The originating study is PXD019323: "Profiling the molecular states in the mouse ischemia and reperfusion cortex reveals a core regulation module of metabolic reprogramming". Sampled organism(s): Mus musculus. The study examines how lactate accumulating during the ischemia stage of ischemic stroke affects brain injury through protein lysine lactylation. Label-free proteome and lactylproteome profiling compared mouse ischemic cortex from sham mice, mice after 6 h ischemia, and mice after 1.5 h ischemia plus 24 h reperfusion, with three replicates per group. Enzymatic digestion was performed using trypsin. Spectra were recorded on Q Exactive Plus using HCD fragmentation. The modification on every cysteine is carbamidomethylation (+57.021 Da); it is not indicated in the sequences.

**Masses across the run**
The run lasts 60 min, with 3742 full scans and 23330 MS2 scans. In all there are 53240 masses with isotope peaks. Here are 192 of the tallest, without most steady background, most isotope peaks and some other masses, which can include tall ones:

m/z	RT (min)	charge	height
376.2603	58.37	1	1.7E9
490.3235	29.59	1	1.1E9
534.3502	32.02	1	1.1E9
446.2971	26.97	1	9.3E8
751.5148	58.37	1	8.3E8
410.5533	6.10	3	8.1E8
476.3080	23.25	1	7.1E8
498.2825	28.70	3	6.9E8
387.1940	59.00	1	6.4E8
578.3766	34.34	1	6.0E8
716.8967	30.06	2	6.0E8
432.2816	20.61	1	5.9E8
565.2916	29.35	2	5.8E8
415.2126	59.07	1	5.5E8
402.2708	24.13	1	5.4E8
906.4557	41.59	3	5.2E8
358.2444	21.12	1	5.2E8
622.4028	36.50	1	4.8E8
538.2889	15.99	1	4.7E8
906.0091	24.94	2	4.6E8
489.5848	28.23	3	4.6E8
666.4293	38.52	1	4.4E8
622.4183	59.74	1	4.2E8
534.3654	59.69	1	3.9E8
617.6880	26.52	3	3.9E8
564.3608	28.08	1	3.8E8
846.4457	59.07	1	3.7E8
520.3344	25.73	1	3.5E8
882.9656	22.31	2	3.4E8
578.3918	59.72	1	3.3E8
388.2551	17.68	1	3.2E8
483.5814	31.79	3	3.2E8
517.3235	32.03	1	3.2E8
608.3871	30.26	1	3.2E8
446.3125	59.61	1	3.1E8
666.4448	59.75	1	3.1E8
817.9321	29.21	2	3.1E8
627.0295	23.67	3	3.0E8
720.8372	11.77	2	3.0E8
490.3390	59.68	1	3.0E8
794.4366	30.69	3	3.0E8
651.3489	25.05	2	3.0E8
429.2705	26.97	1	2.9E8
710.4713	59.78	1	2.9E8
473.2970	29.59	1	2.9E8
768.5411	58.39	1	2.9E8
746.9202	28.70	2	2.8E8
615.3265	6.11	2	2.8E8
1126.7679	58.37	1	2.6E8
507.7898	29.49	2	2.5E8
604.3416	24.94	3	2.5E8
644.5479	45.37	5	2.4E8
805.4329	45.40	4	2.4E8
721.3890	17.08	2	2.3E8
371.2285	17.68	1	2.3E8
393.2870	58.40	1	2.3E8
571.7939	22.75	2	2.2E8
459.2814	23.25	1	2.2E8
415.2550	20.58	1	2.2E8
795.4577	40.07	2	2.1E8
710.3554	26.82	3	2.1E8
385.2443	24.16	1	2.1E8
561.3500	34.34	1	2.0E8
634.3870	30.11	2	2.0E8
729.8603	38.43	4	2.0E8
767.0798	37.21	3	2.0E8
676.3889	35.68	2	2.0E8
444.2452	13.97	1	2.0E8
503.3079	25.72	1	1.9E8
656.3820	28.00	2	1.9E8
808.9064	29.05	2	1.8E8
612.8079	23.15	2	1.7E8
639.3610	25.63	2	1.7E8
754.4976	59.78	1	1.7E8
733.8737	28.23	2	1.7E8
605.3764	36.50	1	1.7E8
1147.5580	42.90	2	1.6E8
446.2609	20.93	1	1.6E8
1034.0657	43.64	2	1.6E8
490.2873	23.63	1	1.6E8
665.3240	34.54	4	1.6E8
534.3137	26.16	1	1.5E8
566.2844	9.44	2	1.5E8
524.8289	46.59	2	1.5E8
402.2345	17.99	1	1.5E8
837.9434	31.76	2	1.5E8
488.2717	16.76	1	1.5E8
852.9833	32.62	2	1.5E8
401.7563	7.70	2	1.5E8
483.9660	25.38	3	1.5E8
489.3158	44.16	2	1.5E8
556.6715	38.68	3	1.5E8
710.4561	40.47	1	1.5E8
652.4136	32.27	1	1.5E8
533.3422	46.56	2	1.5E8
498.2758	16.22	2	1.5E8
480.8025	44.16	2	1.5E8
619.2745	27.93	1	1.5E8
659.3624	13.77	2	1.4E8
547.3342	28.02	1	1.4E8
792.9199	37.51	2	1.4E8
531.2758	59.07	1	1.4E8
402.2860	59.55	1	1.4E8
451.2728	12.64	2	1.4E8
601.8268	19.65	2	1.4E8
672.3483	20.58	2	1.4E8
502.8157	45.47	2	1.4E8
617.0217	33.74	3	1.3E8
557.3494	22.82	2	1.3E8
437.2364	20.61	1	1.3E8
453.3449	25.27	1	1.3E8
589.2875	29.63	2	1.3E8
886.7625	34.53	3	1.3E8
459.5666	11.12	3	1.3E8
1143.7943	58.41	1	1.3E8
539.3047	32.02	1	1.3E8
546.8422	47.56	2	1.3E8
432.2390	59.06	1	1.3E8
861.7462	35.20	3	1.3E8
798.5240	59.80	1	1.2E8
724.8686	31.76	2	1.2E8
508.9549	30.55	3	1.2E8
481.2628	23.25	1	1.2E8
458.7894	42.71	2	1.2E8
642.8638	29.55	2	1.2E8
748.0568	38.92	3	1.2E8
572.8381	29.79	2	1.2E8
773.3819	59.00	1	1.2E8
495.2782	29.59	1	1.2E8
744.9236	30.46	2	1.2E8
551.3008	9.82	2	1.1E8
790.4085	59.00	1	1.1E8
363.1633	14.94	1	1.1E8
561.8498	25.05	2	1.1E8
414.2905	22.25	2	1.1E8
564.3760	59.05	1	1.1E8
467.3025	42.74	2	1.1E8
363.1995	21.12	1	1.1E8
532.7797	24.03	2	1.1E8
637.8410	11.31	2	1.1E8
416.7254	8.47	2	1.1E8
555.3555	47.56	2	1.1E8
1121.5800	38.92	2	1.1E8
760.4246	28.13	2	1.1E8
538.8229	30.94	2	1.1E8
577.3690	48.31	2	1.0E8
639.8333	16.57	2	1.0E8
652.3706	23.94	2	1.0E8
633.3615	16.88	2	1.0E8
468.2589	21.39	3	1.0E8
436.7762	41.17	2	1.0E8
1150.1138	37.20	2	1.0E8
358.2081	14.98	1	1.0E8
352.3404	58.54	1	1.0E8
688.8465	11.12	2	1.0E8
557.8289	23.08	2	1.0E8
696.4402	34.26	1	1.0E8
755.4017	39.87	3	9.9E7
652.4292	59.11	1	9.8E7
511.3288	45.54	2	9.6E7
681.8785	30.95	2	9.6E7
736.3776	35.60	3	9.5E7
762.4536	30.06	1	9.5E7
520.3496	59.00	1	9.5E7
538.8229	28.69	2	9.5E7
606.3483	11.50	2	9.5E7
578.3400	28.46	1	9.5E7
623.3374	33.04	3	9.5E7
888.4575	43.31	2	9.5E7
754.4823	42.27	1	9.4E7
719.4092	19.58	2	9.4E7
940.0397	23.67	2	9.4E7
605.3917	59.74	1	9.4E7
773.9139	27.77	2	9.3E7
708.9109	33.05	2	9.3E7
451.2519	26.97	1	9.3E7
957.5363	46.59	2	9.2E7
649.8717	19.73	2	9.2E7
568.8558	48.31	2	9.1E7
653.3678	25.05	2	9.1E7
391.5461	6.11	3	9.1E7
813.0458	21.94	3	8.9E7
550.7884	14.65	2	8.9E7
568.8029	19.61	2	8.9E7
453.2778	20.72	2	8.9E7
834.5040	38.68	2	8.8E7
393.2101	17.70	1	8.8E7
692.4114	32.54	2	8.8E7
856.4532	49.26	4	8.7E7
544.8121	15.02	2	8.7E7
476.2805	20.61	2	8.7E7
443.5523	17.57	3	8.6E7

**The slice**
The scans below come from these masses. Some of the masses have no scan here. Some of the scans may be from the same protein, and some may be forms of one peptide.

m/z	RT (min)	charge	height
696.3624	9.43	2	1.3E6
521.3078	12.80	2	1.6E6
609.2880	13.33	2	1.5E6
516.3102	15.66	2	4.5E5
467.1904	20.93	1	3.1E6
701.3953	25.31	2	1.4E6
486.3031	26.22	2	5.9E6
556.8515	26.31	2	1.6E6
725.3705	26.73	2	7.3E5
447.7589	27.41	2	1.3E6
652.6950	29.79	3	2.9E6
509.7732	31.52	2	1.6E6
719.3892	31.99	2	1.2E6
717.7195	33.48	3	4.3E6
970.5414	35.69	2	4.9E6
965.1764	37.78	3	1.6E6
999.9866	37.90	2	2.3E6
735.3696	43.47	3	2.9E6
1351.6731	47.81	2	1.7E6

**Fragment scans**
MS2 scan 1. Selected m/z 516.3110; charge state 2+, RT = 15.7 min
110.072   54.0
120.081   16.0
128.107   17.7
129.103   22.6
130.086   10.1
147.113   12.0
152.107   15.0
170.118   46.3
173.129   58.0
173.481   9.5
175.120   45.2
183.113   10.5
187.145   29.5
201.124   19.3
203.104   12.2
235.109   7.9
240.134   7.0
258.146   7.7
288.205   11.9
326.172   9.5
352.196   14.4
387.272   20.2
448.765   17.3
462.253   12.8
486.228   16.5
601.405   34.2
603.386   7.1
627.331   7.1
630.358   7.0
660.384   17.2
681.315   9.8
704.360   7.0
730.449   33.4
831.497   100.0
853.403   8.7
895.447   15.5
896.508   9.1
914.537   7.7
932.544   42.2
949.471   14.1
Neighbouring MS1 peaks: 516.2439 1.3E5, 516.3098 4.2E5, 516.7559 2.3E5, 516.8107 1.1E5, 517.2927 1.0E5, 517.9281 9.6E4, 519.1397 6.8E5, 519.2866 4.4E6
Peptide: VTTEK(hib)VLR (90%)
From: Regulator of nonsense transcripts 2 (Upf2, A2AT37)
Peak labels:
173.129,a2
175.120,y1
183.113,b2-H2O
201.124,b2
203.104,internal TT
288.205,y2
387.272,y3
601.405,y4
730.449,y5
831.497,y6
914.537,y7-H2O
932.544,y7

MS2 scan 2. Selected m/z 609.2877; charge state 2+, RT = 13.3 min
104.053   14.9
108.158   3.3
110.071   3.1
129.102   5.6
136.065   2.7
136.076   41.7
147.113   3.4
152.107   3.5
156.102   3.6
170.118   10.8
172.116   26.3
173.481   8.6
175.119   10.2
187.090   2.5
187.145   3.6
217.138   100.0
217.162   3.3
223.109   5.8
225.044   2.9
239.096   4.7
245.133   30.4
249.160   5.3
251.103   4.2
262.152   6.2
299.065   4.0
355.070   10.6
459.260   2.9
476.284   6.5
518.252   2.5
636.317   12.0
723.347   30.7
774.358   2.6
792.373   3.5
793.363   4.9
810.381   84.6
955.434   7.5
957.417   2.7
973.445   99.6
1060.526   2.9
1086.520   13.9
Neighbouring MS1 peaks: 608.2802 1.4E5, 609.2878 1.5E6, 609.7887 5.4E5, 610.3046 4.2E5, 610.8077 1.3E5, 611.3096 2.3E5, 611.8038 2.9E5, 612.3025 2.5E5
Peptide: MLYSSCK(hib)SR (90%)
From: Twinfilin-2 (Twf2, Q9Z0P5)
Peak labels:
104.053,imm. M
136.076,imm. Y
175.119,y1
217.138,a2
223.109,internal YS-CO
245.133,b2
251.103,internal YS
262.152,y2
459.260,y3-NH3
476.284,y3
636.317,y4
723.347,y5
792.373,y6-H2O
810.381,y6
955.434,y7-H2O
973.445,y7
1086.520,y8

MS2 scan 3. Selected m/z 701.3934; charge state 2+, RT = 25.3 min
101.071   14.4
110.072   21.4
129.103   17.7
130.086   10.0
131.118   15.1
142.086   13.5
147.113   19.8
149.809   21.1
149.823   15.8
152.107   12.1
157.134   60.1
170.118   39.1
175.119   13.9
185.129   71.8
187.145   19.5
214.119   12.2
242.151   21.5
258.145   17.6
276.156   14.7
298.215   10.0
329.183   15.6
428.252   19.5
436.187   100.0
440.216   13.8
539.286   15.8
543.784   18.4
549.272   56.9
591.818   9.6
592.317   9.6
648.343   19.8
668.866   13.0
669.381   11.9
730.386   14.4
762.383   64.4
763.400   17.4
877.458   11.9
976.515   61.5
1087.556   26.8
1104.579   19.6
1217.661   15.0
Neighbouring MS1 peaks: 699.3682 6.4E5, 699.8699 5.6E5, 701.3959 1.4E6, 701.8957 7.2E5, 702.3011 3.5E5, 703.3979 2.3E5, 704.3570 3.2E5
Peptide: LALQK(hib)NVICEK (90%)
From: DnaJ homolog subfamily A member 4 (Dnaja4, Q9JMC3)
Peak labels:
101.071,imm. Q
129.103,y1-H2O
130.086,y1-NH3
147.113,y1
157.134,a2
185.129,b2
214.119,internal NV
242.151,internal LQ
258.145,y2-H2O
276.156,y2
298.215,b3
329.183,internal K(hib)N
428.252,internal K(hib)NV
436.187,y3
543.784,y8-H2O(2+)
549.272,y4
648.343,y5
762.383,y6
976.515,y7
1087.556,y8-NH3
1104.579,y8
1217.661,y9

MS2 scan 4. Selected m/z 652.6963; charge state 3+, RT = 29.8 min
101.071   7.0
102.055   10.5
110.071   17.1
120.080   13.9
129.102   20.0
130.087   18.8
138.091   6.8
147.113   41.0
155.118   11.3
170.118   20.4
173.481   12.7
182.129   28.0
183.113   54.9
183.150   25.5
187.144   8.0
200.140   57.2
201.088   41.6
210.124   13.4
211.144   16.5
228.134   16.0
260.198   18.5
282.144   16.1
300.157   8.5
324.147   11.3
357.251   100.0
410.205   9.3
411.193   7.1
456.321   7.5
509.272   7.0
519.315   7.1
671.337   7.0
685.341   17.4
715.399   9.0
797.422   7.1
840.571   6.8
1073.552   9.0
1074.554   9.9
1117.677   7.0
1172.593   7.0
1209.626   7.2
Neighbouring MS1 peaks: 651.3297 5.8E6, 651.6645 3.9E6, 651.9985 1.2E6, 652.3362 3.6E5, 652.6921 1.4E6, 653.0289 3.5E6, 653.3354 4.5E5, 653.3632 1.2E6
Peptide: QVAEVFTGHM(ox)GK(hib)LVPLK (40%)
From: ATP synthase F(1) complex catalytic subunit beta, mitochondrial (Atp5f1b, P56480), if the peptide is right
Peak labels:
101.071,a1
102.055,imm. E
110.071,imm. H
120.080,imm. F
129.102,y1-H2O
130.087,y1-NH3
147.113,y1
183.150,internal PL-CO
200.140,a2
201.088,internal AE
210.124,b2-H2O
211.144,internal PL
228.134,b2
260.198,y2
282.144,b3-NH3
300.157,internal VAE
357.251,y3
410.205,b4-H2O
411.193,b4-NH3
456.321,y4
509.272,b5-H2O
685.341,b12-H2O(2+)
715.399,y12(2+)
1117.677,y10-CH4SO

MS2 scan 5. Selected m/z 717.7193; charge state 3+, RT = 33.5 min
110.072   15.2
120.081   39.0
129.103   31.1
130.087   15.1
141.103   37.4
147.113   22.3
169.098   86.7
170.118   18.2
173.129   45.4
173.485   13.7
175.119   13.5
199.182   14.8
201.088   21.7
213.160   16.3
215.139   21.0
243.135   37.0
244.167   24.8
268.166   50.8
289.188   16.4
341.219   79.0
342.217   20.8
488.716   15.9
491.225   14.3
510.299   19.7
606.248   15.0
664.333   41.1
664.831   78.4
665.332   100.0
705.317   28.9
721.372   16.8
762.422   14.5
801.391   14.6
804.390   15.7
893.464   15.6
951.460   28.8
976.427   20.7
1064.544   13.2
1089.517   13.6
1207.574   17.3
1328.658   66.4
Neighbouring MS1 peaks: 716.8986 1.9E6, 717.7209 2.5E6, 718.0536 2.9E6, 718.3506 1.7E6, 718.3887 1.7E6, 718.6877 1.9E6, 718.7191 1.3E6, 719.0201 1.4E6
Peptide: SIPAVLEIPSK(hib)EHPYDAAK (40%)
From: V-type proton ATPase subunit F (Atp6v1f, Q9D1K2), if the peptide is right
Peak labels:
110.072,imm. H
129.103,y1-H2O
130.087,y1-NH3
147.113,y1
173.129,a2
268.166,internal PAV
289.188,y3
510.299,internal PAVLE
664.333,y6
664.831,y11(2+)
665.332,internal PSK(hib)EH
721.372,y12(2+)
801.391,y7
1328.658,y11

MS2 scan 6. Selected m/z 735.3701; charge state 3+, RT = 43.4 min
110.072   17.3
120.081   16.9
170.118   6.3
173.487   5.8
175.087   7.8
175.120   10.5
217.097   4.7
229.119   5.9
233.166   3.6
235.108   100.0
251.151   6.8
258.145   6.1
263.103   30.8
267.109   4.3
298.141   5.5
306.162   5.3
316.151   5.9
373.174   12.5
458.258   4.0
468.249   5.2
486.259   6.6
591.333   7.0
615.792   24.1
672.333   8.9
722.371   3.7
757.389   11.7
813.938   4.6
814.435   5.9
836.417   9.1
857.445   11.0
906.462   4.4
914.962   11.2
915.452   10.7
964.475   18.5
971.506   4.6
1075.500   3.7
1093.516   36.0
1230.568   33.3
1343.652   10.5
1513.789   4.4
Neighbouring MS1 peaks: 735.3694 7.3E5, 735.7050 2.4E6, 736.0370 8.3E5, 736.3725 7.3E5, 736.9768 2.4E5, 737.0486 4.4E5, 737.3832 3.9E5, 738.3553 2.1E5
Peptide: DFIDSLGLLHEQNMAK(hib)MR (85%)
From: Eukaryotic translation initiation factor 3 subunit M (Eif3m, Q99JX4)
Peak labels:
110.072,imm. H
120.081,imm. F
175.120,y1
229.119,internal ID
235.108,a2
251.151,internal LH
258.145,internal SLG
263.103,b2
267.109,internal HE
298.141,internal IDS-H2O
306.162,y2
316.151,internal IDS
373.174,internal DSLG
591.333,y4
615.792,y9(2+)
672.333,y10(2+)
722.371,y5
757.389,y12(2+)
813.938,y13(2+)
814.435,y13(2+) M+1
836.417,y6
857.445,y14(2+)
914.962,y15(2+)
964.475,y7
971.506,y16(2+)
1075.500,y8-H2O
1093.516,y8
1230.568,y9
1343.652,y10
1513.789,y12

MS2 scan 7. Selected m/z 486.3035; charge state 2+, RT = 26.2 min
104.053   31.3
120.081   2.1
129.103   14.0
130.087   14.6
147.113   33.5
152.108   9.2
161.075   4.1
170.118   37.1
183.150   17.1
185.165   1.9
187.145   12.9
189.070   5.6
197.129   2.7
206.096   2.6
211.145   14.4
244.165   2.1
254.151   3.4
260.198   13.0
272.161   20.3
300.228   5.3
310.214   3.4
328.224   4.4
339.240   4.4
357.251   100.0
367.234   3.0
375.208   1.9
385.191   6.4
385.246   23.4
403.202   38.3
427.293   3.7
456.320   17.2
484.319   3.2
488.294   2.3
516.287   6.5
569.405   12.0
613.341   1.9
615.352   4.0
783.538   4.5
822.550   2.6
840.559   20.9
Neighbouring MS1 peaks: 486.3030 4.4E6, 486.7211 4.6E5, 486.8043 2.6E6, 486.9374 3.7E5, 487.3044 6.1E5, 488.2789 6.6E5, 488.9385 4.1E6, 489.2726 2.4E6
Peptide: MGK(hib)LVPLK (90%)
From: ATP synthase F(1) complex catalytic subunit beta, mitochondrial (Atp5f1b, P56480)
Peak labels:
104.053,imm. M
129.103,y1-H2O
130.087,y1-NH3
147.113,y1
161.075,a2
183.150,internal PL-CO
189.070,b2
197.129,internal VP
211.145,internal PL
244.165,internal GK(hib)-CO
260.198,y2
272.161,internal GK(hib)
300.228,internal K(hib)L-CO
310.214,internal LVP
328.224,internal K(hib)L
339.240,y3-H2O
357.251,y3
375.208,a3
385.191,b3-H2O
385.246,internal GK(hib)L
403.202,b3
427.293,internal K(hib)LV
456.320,y4
488.294,a4
516.287,b4
569.405,y5
615.352,b5
783.538,y6
840.559,y7

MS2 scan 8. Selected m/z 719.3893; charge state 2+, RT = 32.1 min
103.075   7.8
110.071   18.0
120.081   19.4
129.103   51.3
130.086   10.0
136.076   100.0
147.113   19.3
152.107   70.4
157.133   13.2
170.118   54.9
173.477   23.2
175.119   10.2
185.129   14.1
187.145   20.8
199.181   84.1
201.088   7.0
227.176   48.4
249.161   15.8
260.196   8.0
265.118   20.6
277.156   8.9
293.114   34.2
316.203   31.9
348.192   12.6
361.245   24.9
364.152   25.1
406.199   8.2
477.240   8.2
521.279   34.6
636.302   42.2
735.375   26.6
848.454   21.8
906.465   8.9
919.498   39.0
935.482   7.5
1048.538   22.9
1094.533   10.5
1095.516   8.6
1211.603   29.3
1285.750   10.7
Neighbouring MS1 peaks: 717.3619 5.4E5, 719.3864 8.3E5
Peptide: LLYEALVDCK(hib)K (90%)
From: Eukaryotic translation initiation factor 3 subunit M (Eif3m, Q99JX4)
Peak labels:
129.103,y1-H2O
130.086,y1-NH3
136.076,imm. Y
147.113,y1
157.133,internal AL-CO
185.129,internal AL
199.181,a2
201.088,internal EA
227.176,b2
249.161,internal LY-CO
265.118,internal YE-CO
277.156,internal LY
293.114,internal YE
361.245,y2
364.152,internal YEA
406.199,internal LYE
477.240,internal LYEA
521.279,y3
636.302,y4
735.375,y5
848.454,y6
919.498,y7
1048.538,y8
1211.603,y9

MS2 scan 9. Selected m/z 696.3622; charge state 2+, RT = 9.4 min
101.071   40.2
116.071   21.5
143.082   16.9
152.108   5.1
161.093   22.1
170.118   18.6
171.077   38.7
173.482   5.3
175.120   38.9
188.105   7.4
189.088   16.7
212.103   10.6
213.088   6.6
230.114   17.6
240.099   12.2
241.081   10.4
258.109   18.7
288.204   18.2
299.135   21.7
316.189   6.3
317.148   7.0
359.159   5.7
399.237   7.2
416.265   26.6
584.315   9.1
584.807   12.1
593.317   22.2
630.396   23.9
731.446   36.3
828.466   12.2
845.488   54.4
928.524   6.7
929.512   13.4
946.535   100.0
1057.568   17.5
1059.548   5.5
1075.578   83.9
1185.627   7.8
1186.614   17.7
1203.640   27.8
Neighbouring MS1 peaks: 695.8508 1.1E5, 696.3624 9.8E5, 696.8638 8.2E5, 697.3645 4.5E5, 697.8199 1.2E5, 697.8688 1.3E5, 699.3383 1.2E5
Peptide: STQETNTK(hib)QLR (90%)
From: Nucleolysin TIAR (Tial1, P70318)
Peak labels:
101.071,imm. Q
161.093,a2
171.077,b2-H2O
175.120,y1
189.088,b2
212.103,internal TQ-H2O
230.114,internal TQ
240.099,internal QE-H2O
258.109,internal QE
288.204,y2
299.135,b3-H2O
316.189,internal TK(hib)
317.148,b3
359.159,internal TQE
399.237,y3-NH3
416.265,y3
593.317,y9-H2O(2+)
630.396,y4
731.446,y5
828.466,y6-NH3
845.488,y6
928.524,y7-H2O
929.512,y7-NH3
946.535,y7
1057.568,y8-H2O
1075.578,y8
1185.627,y9-H2O
1186.614,y9-NH3
1203.640,y9

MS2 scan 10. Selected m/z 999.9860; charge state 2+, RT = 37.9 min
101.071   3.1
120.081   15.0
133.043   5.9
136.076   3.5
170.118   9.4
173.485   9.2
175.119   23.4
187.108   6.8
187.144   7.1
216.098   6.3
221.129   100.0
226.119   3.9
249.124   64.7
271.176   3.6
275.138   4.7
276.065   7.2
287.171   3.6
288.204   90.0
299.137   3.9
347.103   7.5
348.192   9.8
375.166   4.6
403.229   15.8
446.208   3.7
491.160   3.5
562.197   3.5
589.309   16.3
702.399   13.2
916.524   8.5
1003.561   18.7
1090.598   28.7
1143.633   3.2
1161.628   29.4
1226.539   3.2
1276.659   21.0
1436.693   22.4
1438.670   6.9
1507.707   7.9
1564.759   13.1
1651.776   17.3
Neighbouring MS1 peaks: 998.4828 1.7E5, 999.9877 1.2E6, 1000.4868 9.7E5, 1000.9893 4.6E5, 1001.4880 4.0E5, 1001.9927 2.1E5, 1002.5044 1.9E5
Peptide: TFVSGACDASSK(hib)LWDIR (90%)
From: Guanine nucleotide-binding protein subunit beta-4 (Gnb4, P29387)
Peak labels:
120.081,imm. F
133.043,imm. C(cam)
175.119,y1
187.108,internal VS
216.098,internal SGA
221.129,a2
249.124,b2
271.176,y2-NH3
276.065,internal CD
288.204,y2
347.103,internal ACD
348.192,b3
403.229,y3
589.309,y4
702.399,y5
916.524,y6
1003.561,y7
1090.598,y8
1143.633,y9-H2O
1161.628,y9
1276.659,y10
1436.693,y11
1507.707,y12
1564.759,y13
1651.776,y14

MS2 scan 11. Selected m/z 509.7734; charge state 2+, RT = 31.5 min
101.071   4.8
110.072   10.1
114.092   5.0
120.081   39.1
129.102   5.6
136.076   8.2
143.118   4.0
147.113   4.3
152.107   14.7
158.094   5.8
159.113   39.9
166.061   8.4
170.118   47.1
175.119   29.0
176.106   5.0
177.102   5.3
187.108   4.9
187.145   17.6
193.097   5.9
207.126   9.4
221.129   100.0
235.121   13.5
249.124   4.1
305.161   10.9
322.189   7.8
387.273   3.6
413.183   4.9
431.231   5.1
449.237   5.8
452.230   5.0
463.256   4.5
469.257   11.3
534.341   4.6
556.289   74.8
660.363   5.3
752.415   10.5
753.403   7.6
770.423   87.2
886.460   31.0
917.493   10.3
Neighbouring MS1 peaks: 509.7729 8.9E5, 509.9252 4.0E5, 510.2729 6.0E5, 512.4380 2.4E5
Peptide: TFK(hib)SFFR (90%)
From: Bifunctional epoxide hydrolase 2 (Ephx2, P34914)
Peak labels:
120.081,imm. F
158.094,y1-NH3
175.119,y1
221.129,a2
249.124,b2
305.161,y2-NH3
322.189,y2
452.230,y3-NH3
463.256,b3
469.257,y3
556.289,y4
752.415,y5-H2O
753.403,y5-NH3
770.423,y5
917.493,y6

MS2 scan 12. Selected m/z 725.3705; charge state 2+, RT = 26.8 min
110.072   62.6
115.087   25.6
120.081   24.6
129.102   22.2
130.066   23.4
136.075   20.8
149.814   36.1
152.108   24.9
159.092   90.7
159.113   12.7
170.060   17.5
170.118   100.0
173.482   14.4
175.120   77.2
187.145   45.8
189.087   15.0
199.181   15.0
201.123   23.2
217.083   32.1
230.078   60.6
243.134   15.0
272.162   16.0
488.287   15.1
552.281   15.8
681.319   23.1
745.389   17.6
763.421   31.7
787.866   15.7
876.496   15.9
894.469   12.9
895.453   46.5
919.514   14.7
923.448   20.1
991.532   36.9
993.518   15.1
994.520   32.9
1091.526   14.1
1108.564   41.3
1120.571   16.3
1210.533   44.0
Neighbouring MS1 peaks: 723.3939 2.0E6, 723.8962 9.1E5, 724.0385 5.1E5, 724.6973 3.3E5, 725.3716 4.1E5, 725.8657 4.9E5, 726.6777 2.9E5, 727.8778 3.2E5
Peptide: SELEDIMSK(hib)GVR (85%)
From: Phosphatidylinositol 3,4,5-trisphosphate-dependent Rac exchanger 1 protein (Prex1, Q69ZK0)
Peak labels:
175.120,y1
189.087,a2
217.083,b2
552.281,y9-NH3(2+)
763.421,y6
876.496,y7
991.532,y8
1120.571,y9

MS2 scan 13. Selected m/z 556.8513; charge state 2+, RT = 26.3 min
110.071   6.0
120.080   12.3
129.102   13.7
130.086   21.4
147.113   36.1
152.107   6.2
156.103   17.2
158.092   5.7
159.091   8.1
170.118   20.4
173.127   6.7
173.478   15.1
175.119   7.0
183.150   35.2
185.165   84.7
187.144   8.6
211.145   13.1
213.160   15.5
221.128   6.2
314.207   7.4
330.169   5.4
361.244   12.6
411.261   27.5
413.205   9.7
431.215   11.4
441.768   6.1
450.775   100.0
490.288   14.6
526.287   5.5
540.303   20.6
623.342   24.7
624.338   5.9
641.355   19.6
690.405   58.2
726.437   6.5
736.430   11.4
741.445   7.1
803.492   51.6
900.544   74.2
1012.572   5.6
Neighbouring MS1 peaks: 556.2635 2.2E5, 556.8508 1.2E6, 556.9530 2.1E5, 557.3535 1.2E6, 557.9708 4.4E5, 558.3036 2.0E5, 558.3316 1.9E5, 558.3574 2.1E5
Peptide: LVPLK(lac)ETIK (90%)
From: ATP synthase F(1) complex catalytic subunit beta, mitochondrial (Atp5f1b, P56480)
Peak labels:
129.102,y1-H2O
130.086,y1-NH3
147.113,y1
183.150,internal PL-CO
185.165,a2
211.145,internal PL
213.160,b2
314.207,internal LK(lac)
330.169,internal K(lac)E
361.244,y3
411.261,internal PLK(lac)
413.205,internal K(lac)ET-H2O
431.215,internal K(lac)ET
441.768,y7-H2O(2+)
450.775,y7(2+)
490.288,y4
540.303,internal PLK(lac)E
641.355,internal PLK(lac)ET
690.405,y5
803.492,y6
900.544,y7

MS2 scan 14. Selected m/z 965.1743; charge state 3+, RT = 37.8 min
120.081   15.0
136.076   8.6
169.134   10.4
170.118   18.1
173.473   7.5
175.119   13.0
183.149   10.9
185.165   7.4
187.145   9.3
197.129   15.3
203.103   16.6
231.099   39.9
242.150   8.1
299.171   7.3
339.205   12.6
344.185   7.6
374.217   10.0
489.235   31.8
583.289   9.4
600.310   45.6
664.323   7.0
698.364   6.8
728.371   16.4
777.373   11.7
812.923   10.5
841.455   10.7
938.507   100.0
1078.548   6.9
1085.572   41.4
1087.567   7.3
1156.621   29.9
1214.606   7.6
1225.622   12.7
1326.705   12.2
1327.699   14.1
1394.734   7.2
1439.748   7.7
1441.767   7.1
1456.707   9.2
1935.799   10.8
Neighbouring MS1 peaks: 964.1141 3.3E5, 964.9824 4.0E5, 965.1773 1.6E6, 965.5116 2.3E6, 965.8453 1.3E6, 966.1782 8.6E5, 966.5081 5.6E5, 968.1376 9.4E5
Peptide: TEISVESK(hib)HQTLQGLAFPLQPEAQR (85%)
From: Twinfilin-2 (Twf2, Q9Z0P5)
Peak labels:
120.081,imm. F
175.119,y1
203.103,a2
231.099,b2
242.150,internal LQ
299.171,internal LQG
339.205,internal PLQ
344.185,b3
374.217,y3
583.289,y5-NH3
600.310,y5
728.371,y6
812.923,b14(2+)
841.455,y7
938.507,y8
1085.572,y9
1156.621,y10
1225.622,b10
1326.705,y12
1327.699,y12 M+1
1439.748,b12

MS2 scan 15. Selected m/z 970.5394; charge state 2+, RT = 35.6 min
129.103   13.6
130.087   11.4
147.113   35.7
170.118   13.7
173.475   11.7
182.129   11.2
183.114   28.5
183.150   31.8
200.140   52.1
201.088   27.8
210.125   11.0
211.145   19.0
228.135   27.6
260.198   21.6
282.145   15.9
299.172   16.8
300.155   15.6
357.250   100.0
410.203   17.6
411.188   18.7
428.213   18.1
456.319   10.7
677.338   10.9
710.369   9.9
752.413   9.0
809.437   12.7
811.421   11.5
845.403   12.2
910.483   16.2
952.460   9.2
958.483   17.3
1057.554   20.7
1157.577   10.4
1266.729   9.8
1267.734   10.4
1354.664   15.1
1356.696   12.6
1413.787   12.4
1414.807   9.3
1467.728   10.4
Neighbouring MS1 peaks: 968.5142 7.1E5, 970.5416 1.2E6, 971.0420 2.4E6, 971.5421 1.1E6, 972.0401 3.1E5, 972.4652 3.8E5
Compared with scan 7, the neutral mass is about 968.47 Da heavier. The peaks in common include scan 7's y1, y2, y3 and y4.
Peptide: QVAEVFTGHMGK(hib)LVPLK (90%)
From: ATP synthase F(1) complex catalytic subunit beta, mitochondrial (Atp5f1b, P56480)
Peak labels:
129.103,y1-H2O
130.087,y1-NH3
147.113,y1
183.150,internal PL-CO
200.140,a2
201.088,internal AE
210.125,b2-H2O
211.145,internal PL
228.135,b2
260.198,y2
282.145,b3-NH3
299.172,b3
300.155,internal VAE
357.250,y3
410.203,b4-H2O
411.188,b4-NH3
428.213,b4
456.319,y4
677.338,b12-H2O(2+)
952.460,b9-NH3
1266.729,y11
1267.734,y11 M+1
1413.787,y12
1467.728,b13-NH3

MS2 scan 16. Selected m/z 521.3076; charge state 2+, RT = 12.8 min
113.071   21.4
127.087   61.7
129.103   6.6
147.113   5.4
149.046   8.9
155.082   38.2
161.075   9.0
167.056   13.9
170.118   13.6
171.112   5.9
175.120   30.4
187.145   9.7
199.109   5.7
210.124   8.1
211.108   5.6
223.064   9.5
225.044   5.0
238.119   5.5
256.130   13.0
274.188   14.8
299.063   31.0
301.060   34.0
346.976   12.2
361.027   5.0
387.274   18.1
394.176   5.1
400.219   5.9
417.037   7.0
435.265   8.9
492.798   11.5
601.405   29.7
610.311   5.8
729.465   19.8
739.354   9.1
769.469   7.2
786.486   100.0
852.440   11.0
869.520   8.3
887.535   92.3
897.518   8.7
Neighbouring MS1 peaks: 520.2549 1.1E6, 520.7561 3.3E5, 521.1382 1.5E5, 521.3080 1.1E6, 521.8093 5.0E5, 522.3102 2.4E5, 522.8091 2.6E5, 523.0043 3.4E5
Peptide: GPTGQK(hib)LVR (90%)
From: Uncharacterized protein C1orf198 homolog (Q8C3W1)
Peak labels:
127.087,a2
155.082,b2
171.112,internal PT-CO
175.120,y1
199.109,internal PT
238.119,b3-H2O
256.130,b3
274.188,y2
387.274,y3
400.219,internal GQK(hib)
435.265,y7-H2O(2+)
492.798,y8(2+)
601.405,y4
729.465,y5
786.486,y6
869.520,y7-H2O
887.535,y7

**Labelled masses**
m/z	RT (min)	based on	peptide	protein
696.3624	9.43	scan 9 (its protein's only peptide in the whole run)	STQETNTK(hib)QLR	Tial1 (rests on one peptide)
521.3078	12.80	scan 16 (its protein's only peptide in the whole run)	GPTGQK(hib)LVR	Uncharacterized protein C1orf198 homolog (Q8C3W1) (rests on one peptide)
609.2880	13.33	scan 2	MLYSSCK(hib)SR	Twf2
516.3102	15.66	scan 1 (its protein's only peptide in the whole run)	VTTEK(hib)VLR	Upf2 (rests on one peptide)
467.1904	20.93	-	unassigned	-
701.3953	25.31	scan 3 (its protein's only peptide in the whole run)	LALQK(hib)NVICEK	Dnaja4 (rests on one peptide)
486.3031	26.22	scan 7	MGK(hib)LVPLK	Atp5f1b
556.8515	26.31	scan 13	LVPLK(lac)ETIK	Atp5f1b
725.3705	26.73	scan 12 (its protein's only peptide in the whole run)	SELEDIMSK(hib)GVR	Prex1 (rests on one peptide)
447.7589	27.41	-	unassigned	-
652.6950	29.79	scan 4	QVAEVFTGHM(ox)GK(hib)LVPLK (only a guess)	Atp5f1b, if the peptide is right
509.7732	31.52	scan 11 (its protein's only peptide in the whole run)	TFK(hib)SFFR	Ephx2 (rests on one peptide)
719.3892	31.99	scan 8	LLYEALVDCK(hib)K	Eif3m
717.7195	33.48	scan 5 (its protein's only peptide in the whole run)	SIPAVLEIPSK(hib)EHPYDAAK (only a guess)	Atp6v1f, if the peptide is right (rests on one peptide)
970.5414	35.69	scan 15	QVAEVFTGHMGK(hib)LVPLK	Atp5f1b
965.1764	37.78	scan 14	TEISVESK(hib)HQTLQGLAFPLQPEAQR	Twf2
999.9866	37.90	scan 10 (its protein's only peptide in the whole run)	TFVSGACDASSK(hib)LWDIR	Gnb4 (rests on one peptide)
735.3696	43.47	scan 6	DFIDSLGLLHEQNMAK(hib)MR	Eif3m
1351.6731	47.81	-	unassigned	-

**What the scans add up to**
- Scans 2 and 14: 2 peptides of Twinfilin-2 (Twf2, Q9Z0P5). These scans cover residues 164-188 and 270-278 of its 349 residues.
- Scans 6 and 8: 2 peptides of Eukaryotic translation initiation factor 3 subunit M (Eif3m, Q99JX4). These scans cover residues 167-177 and 261-278 of its 374 residues.
- Scans 7, 13 and 15: 3 peptides of ATP synthase F(1) complex catalytic subunit beta, mitochondrial (Atp5f1b, P56480). These scans cover residues 469-489 of its 529 residues. Scan 4 may belong here too.